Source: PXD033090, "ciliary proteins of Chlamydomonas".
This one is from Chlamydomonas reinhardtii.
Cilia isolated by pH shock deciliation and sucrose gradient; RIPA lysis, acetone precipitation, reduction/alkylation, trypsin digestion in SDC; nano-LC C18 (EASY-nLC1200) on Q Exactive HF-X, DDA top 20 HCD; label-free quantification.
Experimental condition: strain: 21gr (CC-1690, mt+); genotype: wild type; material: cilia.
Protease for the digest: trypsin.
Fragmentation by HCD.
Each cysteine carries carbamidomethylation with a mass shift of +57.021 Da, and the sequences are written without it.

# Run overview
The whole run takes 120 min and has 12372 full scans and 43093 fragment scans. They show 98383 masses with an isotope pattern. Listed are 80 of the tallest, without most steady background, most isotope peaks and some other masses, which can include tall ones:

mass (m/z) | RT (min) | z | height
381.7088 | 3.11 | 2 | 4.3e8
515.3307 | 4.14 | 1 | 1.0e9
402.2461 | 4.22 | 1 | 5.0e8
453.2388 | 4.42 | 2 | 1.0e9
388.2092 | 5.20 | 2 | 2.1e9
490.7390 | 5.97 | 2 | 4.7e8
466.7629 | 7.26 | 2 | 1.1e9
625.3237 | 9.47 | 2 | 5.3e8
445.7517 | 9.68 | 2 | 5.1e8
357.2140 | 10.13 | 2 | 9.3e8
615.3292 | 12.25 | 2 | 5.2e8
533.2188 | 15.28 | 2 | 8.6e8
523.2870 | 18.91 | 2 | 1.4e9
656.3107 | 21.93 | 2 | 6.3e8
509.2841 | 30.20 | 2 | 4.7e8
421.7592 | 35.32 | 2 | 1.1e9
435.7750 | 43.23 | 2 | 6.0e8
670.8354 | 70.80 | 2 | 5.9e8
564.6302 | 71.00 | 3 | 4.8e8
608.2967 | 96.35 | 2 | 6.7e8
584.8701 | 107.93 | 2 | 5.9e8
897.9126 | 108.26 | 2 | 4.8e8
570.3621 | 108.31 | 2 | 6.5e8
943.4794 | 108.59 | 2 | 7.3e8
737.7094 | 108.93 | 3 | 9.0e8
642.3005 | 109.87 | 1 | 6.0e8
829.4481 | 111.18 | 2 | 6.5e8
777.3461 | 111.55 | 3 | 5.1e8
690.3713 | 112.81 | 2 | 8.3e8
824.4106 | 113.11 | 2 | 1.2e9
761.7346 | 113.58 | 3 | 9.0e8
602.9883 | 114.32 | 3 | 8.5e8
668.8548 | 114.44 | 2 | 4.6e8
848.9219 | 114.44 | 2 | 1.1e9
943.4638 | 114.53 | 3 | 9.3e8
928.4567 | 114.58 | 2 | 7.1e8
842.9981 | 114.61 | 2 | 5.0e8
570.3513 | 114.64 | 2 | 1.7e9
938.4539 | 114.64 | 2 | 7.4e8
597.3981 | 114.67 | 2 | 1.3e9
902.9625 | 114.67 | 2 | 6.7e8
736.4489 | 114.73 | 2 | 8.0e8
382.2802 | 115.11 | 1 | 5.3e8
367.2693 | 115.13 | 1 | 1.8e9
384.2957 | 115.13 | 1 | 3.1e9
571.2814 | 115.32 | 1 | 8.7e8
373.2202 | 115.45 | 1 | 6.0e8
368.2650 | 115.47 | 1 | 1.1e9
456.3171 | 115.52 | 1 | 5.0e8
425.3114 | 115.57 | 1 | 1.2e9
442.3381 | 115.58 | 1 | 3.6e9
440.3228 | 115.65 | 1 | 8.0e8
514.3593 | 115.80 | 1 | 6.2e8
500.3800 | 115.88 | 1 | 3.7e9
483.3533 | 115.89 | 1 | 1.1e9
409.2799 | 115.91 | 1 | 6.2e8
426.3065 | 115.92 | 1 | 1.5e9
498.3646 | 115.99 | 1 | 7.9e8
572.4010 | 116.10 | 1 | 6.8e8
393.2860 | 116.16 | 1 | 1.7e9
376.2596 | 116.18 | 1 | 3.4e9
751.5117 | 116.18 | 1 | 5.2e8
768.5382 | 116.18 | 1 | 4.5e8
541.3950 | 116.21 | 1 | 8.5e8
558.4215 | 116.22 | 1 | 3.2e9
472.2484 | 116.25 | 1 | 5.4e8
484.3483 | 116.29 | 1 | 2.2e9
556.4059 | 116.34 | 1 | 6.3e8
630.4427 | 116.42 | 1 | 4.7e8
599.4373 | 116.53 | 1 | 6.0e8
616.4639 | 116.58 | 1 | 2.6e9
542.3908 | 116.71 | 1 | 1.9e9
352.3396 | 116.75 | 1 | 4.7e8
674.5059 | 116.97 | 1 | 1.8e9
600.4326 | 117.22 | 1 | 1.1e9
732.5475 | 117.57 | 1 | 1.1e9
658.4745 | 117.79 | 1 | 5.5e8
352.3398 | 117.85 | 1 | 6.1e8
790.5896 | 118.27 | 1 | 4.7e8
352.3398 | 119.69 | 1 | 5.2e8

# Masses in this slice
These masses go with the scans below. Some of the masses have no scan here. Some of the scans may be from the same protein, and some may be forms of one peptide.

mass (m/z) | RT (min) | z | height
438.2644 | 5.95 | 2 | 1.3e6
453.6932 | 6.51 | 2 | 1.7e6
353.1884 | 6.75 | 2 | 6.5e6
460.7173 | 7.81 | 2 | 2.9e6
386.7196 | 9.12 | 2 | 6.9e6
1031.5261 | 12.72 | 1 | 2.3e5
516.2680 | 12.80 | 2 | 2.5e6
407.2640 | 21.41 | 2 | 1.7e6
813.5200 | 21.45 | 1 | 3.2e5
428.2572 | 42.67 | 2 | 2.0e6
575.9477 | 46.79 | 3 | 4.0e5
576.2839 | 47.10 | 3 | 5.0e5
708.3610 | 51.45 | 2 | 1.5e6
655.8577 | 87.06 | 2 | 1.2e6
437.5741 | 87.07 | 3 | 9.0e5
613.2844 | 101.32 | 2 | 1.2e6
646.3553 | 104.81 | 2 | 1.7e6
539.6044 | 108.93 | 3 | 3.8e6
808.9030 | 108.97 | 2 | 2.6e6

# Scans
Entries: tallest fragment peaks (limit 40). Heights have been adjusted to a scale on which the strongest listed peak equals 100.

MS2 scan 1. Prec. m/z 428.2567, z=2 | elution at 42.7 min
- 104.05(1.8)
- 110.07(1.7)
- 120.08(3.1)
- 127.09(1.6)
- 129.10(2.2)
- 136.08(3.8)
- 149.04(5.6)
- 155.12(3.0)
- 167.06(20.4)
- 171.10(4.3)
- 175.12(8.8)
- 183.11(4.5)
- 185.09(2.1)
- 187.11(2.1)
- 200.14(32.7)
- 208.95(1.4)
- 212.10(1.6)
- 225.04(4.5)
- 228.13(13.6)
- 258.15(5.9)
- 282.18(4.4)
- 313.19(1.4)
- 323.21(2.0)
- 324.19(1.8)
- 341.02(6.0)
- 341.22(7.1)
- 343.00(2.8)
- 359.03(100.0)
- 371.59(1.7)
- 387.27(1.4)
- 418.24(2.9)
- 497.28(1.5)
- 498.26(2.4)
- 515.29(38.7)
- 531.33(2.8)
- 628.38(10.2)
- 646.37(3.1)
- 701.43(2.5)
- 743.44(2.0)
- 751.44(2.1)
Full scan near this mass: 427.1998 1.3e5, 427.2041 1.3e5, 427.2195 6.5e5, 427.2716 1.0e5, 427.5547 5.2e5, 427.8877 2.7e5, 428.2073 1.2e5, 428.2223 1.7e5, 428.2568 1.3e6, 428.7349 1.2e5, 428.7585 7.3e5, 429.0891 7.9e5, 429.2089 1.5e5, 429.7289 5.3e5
Ion assignments:
175.12,y1 +R
418.24,y4 +SGV
515.29,y5 +P
258.15,y5²⁺
628.38,y6 +L
228.13,b2 +NL
341.22,b3 +L
497.28,y5-H2O
323.21,b3-H2O
324.19,b3-NH3
200.14,a2
Leading candidate: NLLPSGVR [95%]
From: Ion transport domain-containing protein (CHLRE_09g390578v5, A0A2K3DE40)

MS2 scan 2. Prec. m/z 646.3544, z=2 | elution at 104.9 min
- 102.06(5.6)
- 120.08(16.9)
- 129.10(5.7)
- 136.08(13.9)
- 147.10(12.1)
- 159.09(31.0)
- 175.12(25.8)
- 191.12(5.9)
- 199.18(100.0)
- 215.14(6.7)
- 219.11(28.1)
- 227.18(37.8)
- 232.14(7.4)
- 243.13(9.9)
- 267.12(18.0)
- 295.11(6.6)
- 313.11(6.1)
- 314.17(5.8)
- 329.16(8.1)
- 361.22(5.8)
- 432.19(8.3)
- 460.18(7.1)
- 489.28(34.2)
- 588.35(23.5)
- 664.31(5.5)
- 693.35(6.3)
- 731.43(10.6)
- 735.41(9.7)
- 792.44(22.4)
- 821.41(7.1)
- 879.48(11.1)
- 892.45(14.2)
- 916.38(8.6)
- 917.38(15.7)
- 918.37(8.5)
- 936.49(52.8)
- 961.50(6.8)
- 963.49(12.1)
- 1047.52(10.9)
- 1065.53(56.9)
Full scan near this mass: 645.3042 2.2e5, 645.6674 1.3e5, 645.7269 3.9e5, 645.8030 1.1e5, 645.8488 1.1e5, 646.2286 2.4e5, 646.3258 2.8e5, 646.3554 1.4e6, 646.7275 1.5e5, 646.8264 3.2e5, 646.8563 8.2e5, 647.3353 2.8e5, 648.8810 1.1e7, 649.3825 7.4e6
Ion assignments:
175.12,y1 +R
232.14,y2 +G
489.28,y5 +GSL
588.35,y6 +V
735.41,y7 +F
792.44,y8 +G
936.49,y10 +GS
1065.53,y11 +E
227.18,b2 +LL
1047.52,y11-H2O
199.18,a2
215.14,int LE-CO
243.13,int LE
102.06,immonium E
120.08,immonium F
Leading candidate: LLEGSGFVGSLGR [99%]
From: Ion transport domain-containing protein (CHLRE_09g390578v5, A0A2K3DE40)

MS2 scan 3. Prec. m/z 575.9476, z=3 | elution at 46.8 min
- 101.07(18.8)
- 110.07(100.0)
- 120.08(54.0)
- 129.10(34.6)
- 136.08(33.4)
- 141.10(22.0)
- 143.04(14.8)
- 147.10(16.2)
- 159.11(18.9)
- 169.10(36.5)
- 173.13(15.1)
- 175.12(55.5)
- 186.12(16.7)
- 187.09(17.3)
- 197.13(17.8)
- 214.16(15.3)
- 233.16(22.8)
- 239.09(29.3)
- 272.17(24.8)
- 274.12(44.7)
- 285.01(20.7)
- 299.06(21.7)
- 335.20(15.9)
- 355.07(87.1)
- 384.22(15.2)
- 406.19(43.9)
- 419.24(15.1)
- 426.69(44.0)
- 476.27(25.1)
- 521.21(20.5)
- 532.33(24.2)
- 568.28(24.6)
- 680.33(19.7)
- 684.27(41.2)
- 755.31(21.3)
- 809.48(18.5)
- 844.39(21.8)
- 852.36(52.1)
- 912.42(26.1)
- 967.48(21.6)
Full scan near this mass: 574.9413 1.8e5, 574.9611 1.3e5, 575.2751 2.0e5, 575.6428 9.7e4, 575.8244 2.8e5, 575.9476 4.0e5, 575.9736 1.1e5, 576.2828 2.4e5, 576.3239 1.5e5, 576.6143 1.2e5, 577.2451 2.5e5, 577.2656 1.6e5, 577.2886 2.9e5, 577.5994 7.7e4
Ion assignments:
175.12,y1 +R
419.24,y3 +ML
532.33,y4 +L
335.20,y5²⁺ +H
101.07,a2
110.07,immonium H
120.08,immonium F
136.08,immonium Y
Leading candidate: GATFHYQDHHLMLR [90%]
From: Ion transport domain-containing protein (CHLRE_09g390578v5, A0A2K3DE40)

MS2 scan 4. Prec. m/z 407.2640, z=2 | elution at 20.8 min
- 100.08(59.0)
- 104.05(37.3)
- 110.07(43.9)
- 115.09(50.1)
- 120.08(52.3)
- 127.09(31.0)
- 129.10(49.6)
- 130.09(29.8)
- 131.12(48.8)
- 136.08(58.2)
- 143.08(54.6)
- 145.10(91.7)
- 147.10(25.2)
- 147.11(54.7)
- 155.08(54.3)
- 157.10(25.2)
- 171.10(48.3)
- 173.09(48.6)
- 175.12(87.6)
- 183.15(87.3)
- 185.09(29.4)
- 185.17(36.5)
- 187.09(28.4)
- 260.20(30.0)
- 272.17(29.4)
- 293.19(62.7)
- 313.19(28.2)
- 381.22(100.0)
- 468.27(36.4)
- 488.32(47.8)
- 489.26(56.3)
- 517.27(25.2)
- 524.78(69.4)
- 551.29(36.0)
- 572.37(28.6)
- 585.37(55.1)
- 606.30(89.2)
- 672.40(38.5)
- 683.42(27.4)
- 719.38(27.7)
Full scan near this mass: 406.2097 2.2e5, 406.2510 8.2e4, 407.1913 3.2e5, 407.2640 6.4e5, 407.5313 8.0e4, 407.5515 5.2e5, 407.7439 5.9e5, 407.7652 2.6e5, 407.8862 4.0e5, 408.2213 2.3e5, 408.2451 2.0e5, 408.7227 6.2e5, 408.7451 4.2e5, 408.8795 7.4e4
Ion assignments:
147.11,y1 +K
260.20,y2 +L
572.37,y5 +QAL
129.10,y1-H2O
130.09,y1-NH3
683.42,y6-NH3
Leading candidate: LQQALLK [90%]
From: Ion transport domain-containing protein (CHLRE_09g390578v5, A0A2K3DE40)

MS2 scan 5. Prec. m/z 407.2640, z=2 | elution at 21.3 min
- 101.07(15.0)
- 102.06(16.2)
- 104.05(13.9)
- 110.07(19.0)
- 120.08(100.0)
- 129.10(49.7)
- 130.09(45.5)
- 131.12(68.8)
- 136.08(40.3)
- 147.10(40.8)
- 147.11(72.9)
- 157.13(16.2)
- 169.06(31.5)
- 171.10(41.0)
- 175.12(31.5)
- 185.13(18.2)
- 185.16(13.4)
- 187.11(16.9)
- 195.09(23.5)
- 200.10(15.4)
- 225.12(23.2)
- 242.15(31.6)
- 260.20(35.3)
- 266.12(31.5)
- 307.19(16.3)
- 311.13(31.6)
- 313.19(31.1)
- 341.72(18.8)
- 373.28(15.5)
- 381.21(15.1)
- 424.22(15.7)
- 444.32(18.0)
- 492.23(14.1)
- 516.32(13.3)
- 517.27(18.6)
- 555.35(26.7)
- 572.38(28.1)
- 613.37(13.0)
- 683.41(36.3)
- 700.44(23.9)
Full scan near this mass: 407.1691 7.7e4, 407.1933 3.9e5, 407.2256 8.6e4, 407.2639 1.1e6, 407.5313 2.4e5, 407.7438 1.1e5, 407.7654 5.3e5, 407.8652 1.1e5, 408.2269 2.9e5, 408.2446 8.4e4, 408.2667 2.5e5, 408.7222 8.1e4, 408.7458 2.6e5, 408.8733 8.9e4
Same precursor as scan 4. Recurring here: scan 4's y1, y2 and y5.
Ion assignments:
147.11,y1 +K
260.20,y2 +L
373.28,y3 +L
444.32,y4 +A
572.38,y5 +Q
700.44,y6 +Q
242.15,b2 +LQ
129.10,y1-H2O
130.09,y1-NH3
555.35,y5-NH3
683.41,y6-NH3
225.12,b2-NH3
424.22,b4-NH3
313.19,int QAL
101.07,immonium Q
Leading candidate: LQQALLK [99%]
From: Ion transport domain-containing protein (CHLRE_09g390578v5, A0A2K3DE40)

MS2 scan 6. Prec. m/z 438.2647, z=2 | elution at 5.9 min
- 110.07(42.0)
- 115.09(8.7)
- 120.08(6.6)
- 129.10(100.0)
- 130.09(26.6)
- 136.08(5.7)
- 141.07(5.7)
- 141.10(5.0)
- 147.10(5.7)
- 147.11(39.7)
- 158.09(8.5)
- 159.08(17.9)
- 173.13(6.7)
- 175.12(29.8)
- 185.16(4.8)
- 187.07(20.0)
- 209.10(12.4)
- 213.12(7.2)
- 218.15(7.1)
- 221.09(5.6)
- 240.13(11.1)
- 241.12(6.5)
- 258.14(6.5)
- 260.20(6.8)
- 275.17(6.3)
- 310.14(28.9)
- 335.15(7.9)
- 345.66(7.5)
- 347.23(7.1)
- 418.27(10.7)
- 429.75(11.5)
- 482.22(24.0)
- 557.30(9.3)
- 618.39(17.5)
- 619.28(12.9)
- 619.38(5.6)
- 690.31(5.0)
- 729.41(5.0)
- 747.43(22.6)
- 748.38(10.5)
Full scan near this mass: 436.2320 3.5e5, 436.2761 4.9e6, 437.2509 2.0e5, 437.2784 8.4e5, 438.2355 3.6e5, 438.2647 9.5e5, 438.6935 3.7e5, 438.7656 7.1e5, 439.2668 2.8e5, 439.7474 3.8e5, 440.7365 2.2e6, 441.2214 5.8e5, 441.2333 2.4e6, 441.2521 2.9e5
Ion assignments:
147.11,y1 +K
260.20,y2 +L
347.23,y3 +S
418.27,y4 +A
747.43,y7 +ETV
258.14,b2 +KE
729.41,b7
129.10,y1-H2O
130.09,y1-NH3
240.13,b2-H2O
241.12,b2-NH3
429.75,p-NH3²⁺
Leading candidate: KETVASLK [99%]
From: Ion transport domain-containing protein (CHLRE_09g390578v5, A0A2K3DE40)

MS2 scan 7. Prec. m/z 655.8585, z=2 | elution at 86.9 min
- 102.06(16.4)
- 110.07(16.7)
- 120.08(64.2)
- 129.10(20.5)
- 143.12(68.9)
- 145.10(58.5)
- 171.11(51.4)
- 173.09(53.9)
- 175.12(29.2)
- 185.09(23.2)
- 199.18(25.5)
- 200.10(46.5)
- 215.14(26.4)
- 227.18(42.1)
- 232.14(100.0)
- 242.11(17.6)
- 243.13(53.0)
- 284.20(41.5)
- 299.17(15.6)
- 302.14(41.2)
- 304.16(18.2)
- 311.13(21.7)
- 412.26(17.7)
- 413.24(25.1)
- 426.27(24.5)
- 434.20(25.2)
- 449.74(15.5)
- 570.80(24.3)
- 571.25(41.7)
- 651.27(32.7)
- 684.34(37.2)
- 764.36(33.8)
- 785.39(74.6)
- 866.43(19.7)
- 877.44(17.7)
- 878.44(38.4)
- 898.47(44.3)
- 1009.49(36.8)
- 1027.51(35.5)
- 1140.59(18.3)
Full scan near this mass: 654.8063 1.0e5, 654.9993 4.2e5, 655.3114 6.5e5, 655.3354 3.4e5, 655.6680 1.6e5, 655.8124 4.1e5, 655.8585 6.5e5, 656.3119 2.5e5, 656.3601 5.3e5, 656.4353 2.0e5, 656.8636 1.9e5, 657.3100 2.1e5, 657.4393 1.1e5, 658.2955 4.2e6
Ion assignments:
175.12,y1 +R
232.14,y2 +G
434.20,y4 +SD
684.34,y6 +LH
785.39,y7 +T
898.47,y8 +L
449.74,y8²⁺
1027.51,y9 +E
1140.59,y10 +L
570.80,y10²⁺
171.11,b2 +GI
284.20,b3 +L
413.24,b4 +E
143.12,a2
199.18,int IL-CO
215.14,int LT
227.18,int IL
243.13,int LE
102.06,immonium E
110.07,immonium H
Leading candidate: GILELTLHSDGR [99%]
From: Ion transport domain-containing protein (CHLRE_09g390578v5, A0A2K3DE40)

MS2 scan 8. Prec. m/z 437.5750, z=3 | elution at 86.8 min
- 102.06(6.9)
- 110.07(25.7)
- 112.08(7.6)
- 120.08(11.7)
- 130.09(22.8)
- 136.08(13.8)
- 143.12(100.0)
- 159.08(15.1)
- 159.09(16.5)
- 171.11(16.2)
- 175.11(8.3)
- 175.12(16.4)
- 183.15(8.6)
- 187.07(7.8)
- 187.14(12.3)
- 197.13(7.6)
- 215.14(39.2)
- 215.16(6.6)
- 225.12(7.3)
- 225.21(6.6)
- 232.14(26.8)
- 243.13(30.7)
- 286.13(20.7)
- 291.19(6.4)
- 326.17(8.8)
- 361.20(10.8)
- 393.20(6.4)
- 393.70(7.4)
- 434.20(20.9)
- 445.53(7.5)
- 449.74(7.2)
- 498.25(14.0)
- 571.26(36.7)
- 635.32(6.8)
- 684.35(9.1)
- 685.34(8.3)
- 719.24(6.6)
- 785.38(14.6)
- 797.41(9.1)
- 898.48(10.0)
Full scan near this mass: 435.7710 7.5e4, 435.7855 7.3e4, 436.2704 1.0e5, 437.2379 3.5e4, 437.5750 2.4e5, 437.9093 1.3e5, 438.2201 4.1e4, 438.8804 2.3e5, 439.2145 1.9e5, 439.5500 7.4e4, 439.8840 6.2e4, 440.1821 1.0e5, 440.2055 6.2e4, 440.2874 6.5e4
Same neutral mass as scan 7, at another charge and at about the same time. The peaks in common include scan 7's b2, y1, y2, y4, y6, y7, y8 and y8²⁺.
Ion assignments:
175.12,y1 +R
232.14,y2 +G
434.20,y4 +SD
571.26,y5 +H
286.13,y5²⁺
684.35,y6 +L
785.38,y7 +T
393.20,y7²⁺
898.48,y8 +L
449.74,y8²⁺
171.11,b2 +GI
143.12,a2
187.14,int LT-CO
197.13,int LT-H2O
215.14,int LT
225.12,int LE-H2O
243.13,int LE
102.06,immonium E
110.07,immonium H
Leading candidate: GILELTLHSDGR [99%]
From: Ion transport domain-containing protein (CHLRE_09g390578v5, A0A2K3DE40)

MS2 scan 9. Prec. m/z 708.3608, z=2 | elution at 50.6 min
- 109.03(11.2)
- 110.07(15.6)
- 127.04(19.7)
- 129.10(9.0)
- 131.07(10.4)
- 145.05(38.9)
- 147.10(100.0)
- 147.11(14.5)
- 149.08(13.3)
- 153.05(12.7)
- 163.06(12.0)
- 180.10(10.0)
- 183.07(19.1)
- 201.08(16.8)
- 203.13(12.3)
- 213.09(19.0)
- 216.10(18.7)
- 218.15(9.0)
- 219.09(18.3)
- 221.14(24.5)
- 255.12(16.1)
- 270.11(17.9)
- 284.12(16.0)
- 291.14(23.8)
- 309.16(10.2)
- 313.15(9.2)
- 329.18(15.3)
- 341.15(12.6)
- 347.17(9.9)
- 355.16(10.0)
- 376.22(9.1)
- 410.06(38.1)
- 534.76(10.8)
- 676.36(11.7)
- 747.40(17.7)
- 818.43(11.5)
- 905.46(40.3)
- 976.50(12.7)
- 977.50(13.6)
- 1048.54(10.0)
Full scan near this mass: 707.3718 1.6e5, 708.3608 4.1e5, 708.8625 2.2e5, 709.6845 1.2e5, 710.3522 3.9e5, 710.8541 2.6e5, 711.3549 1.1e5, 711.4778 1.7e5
Ion assignments:
147.11,y1 +K
218.15,y2 +A
376.22,y4 +SA
676.36,y8
747.40,y9 +A
818.43,y10 +A
905.46,y11 +S
976.50,y12 +A
129.10,a2
977.50,y12 13C
Leading candidate: VGPDAASAAASAASAAK [99%]
From: Ion transport domain-containing protein (CHLRE_09g390578v5, A0A2K3DE40)

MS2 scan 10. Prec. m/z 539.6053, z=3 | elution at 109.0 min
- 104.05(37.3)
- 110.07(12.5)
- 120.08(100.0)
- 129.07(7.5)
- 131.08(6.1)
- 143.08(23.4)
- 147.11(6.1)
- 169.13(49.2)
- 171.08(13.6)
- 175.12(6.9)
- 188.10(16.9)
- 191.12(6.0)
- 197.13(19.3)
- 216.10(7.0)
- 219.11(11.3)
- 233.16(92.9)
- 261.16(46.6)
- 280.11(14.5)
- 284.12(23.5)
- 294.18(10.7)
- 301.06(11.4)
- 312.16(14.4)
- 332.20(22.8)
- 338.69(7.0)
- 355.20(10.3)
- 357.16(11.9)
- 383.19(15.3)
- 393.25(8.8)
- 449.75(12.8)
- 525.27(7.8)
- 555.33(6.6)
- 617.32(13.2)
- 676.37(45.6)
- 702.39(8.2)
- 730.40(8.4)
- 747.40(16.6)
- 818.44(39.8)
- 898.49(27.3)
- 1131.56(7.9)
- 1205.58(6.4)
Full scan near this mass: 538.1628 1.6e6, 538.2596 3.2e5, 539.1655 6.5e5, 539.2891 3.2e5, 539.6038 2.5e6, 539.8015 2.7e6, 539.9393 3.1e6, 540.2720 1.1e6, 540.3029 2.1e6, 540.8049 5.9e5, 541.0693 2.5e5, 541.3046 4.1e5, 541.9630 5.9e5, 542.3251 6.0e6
Ion assignments:
147.11,y1 +K
555.33,y5
702.39,y6 +F
1131.56,y9 +DWQ
131.08,a2
312.16,int PVD
104.05,immonium M
110.07,immonium H
120.08,immonium F
Leading candidate: ASMPVDWQFGLHTK [90%]
From: Ion transport domain-containing protein (CHLRE_09g390578v5, A0A2K3DE40)
Likely also present: LFAAPADVFK, 2+, precursor 539.80. Ions: b2 261.16, y2 294.18, b3 332.20, y3 393.25, y6 676.37, y7 747.40, y8 818.44

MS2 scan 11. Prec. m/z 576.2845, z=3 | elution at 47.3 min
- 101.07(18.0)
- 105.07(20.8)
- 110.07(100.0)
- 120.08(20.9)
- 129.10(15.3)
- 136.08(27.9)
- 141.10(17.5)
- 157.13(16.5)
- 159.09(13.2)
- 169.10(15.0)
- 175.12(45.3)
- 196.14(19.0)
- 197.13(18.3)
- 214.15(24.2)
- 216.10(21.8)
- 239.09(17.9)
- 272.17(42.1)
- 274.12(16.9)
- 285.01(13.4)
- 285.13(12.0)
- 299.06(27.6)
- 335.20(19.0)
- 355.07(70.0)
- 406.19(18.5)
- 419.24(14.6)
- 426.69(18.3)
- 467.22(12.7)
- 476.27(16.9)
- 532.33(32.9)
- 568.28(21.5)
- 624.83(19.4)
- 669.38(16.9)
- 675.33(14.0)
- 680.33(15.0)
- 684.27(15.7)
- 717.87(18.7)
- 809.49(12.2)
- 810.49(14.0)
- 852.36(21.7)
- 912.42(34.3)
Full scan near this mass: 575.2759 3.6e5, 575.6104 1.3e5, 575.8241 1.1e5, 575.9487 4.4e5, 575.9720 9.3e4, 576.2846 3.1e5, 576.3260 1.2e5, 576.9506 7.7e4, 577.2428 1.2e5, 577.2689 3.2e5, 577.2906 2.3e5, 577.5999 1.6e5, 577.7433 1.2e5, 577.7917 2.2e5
Ion assignments:
175.12,y1 +R
419.24,y3 +ML
532.33,y4 +L
669.38,y5 +H
335.20,y5²⁺
675.33,y10²⁺
101.07,a2
110.07,immonium H
120.08,immonium F
136.08,immonium Y
Leading candidate: GATFHYQDHHLMLR isolated at M+1 [75%]; else anything else [25%]
From: Ion transport domain-containing protein (CHLRE_09g390578v5, A0A2K3DE40), if the peptide is right

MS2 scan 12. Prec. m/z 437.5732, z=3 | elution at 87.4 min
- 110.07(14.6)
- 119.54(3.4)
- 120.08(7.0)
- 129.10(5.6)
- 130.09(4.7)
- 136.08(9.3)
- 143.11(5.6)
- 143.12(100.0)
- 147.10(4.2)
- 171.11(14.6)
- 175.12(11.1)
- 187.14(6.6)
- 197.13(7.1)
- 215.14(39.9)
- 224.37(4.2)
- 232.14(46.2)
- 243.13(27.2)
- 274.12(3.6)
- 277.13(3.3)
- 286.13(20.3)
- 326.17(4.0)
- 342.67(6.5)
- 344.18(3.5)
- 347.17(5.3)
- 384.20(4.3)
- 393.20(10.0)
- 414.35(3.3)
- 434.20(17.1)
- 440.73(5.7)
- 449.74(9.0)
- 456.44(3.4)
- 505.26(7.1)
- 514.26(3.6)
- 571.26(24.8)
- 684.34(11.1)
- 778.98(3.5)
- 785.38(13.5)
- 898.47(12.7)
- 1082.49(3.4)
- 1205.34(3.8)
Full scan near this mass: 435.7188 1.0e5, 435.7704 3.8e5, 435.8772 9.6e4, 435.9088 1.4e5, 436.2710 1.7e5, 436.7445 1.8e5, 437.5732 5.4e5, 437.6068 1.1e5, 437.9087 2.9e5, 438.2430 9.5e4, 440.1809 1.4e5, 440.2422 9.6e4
Same neutral mass as scan 7, in a different charge state and at about the same time. Shared peaks include that scan's b2, y1, y2, y4, y6, y7, y8 and y8²⁺.
Ion assignments:
175.12,y1 +R
232.14,y2 +G
347.17,y3 +D
434.20,y4 +S
571.26,y5 +H
286.13,y5²⁺
684.34,y6 +L
342.67,y6²⁺
785.38,y7 +T
393.20,y7²⁺
898.47,y8 +L
449.74,y8²⁺
514.26,y9²⁺ +E
171.11,b2 +GI
277.13,y5-H2O²⁺
384.20,y7-H2O²⁺
440.73,y8-H2O²⁺
505.26,y9-H2O²⁺
143.12,a2
187.14,int LT-CO
197.13,int LT-H2O
215.14,int LT
243.13,int LE
326.17,int ELT-H2O
344.18,int ELT
110.07,immonium H
Leading candidate: GILELTLHSDGR [99%]
From: Ion transport domain-containing protein (CHLRE_09g390578v5, A0A2K3DE40)

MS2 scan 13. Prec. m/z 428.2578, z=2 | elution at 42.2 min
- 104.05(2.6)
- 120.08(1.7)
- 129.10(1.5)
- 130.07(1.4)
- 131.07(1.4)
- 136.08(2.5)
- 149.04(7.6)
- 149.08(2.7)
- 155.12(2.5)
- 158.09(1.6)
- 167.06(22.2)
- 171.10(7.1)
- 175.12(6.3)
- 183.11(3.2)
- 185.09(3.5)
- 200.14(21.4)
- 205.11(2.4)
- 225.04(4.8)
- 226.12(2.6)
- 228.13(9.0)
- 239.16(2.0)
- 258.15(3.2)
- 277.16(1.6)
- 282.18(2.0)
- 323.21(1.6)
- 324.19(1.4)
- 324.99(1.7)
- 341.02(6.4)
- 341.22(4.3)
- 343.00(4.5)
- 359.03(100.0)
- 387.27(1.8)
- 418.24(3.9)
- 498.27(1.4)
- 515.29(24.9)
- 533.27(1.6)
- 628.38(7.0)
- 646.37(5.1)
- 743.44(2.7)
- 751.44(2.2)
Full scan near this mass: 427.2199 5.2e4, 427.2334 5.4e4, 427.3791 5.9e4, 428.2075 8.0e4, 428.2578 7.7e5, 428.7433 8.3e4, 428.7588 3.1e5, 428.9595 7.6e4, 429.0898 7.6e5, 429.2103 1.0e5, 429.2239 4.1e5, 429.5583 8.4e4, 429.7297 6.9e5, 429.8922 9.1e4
The same precursor as scan 1. The peaks in common include that scan's b2, b3, y1, y4, y5, y5²⁺ and y6.
Ion assignments:
175.12,y1 +R
418.24,y4 +SGV
515.29,y5 +P
258.15,y5²⁺
628.38,y6 +L
228.13,b2 +NL
341.22,b3 +L
158.09,y1-NH3
498.27,y5-NH3
323.21,b3-H2O
324.19,b3-NH3
200.14,a2
Leading candidate: NLLPSGVR [98%]
From: Ion transport domain-containing protein (CHLRE_09g390578v5, A0A2K3DE40)

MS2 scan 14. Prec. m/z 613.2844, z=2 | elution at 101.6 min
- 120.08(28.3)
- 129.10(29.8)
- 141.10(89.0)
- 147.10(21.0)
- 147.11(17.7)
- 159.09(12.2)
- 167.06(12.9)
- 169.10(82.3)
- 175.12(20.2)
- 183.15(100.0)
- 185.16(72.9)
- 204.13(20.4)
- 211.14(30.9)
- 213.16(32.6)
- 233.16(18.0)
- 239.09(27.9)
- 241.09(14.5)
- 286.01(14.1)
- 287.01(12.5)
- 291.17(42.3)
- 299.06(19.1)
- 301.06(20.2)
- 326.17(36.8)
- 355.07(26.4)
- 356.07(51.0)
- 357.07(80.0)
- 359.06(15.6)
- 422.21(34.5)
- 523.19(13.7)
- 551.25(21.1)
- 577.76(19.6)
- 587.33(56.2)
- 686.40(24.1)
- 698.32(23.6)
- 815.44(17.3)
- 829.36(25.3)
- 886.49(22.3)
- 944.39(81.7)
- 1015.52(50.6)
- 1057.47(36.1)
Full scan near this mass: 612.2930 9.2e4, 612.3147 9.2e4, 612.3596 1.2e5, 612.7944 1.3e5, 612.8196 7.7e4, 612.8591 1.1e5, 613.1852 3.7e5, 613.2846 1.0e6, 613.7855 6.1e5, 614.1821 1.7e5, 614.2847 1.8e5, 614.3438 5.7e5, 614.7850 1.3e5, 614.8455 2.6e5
Ion assignments:
147.11,y1 +K
204.13,y2 +G
291.17,y3 +S
422.21,y4 +M
551.25,y5 +E
698.32,y6 +F
829.36,y7 +M
944.39,y8 +D
1057.47,y9 +I
577.76,y10²⁺ +P
169.10,b2 +AP
129.10,y1-H2O
141.10,a2
326.17,int PID
523.19,int DMFE
120.08,immonium F
Leading candidate: APIDMFEMSGK [99%]
From: Ion transport domain-containing protein (CHLRE_09g390578v5, A0A2K3DE40)

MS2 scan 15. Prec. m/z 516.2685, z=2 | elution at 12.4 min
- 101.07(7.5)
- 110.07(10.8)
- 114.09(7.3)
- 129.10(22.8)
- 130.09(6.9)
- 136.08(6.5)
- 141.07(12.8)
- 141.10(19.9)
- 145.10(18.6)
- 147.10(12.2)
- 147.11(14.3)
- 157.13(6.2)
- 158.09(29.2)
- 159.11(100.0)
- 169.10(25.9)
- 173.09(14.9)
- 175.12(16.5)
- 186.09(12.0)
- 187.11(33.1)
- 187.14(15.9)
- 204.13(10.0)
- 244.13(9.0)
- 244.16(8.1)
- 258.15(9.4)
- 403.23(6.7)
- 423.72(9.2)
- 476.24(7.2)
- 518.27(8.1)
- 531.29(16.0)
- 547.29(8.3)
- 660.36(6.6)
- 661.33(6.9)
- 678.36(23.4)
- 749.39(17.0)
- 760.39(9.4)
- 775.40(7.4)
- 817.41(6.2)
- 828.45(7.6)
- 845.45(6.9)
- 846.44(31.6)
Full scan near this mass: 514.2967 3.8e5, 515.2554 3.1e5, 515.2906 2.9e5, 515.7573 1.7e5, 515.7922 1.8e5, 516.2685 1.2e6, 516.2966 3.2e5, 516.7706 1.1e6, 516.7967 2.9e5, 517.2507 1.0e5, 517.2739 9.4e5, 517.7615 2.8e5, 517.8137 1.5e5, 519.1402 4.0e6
Ion assignments:
147.11,y1 +K
403.23,y5
531.29,y7 +GA
678.36,y8 +F
749.39,y9 +A
846.44,y10 +P
423.72,y10²⁺
186.09,b2 +NA
129.10,y1-H2O
130.09,y1-NH3
661.33,y8-NH3
158.09,a2
Leading candidate: NAPAFGAGGAAK [99%]
From: Ion transport domain-containing protein (CHLRE_09g390578v5, A0A2K3DE40)

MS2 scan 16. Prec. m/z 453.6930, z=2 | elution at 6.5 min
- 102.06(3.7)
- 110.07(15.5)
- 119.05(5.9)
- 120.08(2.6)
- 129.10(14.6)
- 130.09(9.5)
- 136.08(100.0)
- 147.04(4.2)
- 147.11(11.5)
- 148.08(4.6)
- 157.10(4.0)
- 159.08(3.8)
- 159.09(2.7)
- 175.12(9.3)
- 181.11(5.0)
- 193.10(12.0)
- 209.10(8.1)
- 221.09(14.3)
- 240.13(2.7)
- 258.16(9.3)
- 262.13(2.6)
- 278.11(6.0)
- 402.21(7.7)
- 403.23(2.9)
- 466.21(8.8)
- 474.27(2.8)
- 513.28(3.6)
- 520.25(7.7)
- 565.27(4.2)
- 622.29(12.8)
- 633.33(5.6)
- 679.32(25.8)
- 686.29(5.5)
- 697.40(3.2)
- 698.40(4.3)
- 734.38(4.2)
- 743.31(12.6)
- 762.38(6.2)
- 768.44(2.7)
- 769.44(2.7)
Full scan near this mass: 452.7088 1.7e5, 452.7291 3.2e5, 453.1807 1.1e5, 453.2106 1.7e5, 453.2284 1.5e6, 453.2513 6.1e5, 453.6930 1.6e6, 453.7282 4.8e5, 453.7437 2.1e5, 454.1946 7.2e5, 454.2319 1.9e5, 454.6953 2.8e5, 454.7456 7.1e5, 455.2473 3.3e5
Ion assignments:
175.12,y1 +R
466.21,y4 +GM(+15.99)S
686.29,y6 +GY
743.31,y7 +G
221.09,b2 +YG
278.11,b3 +G
402.21,y4-CH4SO
565.27,y5-CH4SO
622.29,y6-CH4SO
679.32,y7-CH4SO
193.10,a2
136.08,immonium Y
Leading candidate: YGGYGM(+15.99)SR [99%]
From: Ion transport domain-containing protein (CHLRE_09g390578v5, A0A2K3DE40)

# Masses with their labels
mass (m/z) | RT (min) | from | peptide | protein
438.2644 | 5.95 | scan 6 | KETVASLK | Ion transport domain-containing protein (A0A2K3DE40)
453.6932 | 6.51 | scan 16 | YGGYGM(+15.99)SR | Ion transport domain-containing protein (A0A2K3DE40)
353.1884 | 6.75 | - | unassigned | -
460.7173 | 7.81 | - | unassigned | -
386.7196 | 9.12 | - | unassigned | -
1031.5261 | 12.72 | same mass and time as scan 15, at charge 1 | NAPAFGAGGAAK | Ion transport domain-containing protein (A0A2K3DE40)
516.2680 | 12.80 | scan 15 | NAPAFGAGGAAK | Ion transport domain-containing protein (A0A2K3DE40)
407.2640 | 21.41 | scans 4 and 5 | LQQALLK | Ion transport domain-containing protein (A0A2K3DE40)
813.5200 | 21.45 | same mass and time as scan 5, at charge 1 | LQQALLK | Ion transport domain-containing protein (A0A2K3DE40)
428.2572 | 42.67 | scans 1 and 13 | NLLPSGVR | Ion transport domain-containing protein (A0A2K3DE40)
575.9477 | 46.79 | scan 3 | GATFHYQDHHLMLR | Ion transport domain-containing protein (A0A2K3DE40)
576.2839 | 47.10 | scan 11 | GATFHYQDHHLMLR isolated at M+1 (uncertain) | Ion transport domain-containing protein (A0A2K3DE40), if the peptide is right
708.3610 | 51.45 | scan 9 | VGPDAASAAASAASAAK | Ion transport domain-containing protein (A0A2K3DE40)
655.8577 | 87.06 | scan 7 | GILELTLHSDGR | Ion transport domain-containing protein (A0A2K3DE40)
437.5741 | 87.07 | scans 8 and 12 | GILELTLHSDGR | Ion transport domain-containing protein (A0A2K3DE40)
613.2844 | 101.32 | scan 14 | APIDMFEMSGK | Ion transport domain-containing protein (A0A2K3DE40)
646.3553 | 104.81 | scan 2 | LLEGSGFVGSLGR | Ion transport domain-containing protein (A0A2K3DE40)
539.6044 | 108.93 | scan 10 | ASMPVDWQFGLHTK | Ion transport domain-containing protein (A0A2K3DE40)
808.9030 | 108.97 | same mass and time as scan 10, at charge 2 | ASMPVDWQFGLHTK | Ion transport domain-containing protein (A0A2K3DE40)

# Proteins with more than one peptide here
- Scans 1, 2, 3, 4, 5, 6, 7, 8, 9, 10, 12, 13, 14, 15 and 16: 11 peptides of Ion transport domain-containing protein (CHLRE_09g390578v5, A0A2K3DE40). These scans cover residues 45-56, 159-172, 527-553, 858-865, 952-980, 984-994, 1126-1132, 1246-1253 and 1315-1322 of its 1404 residues. Scan 11 may belong here too.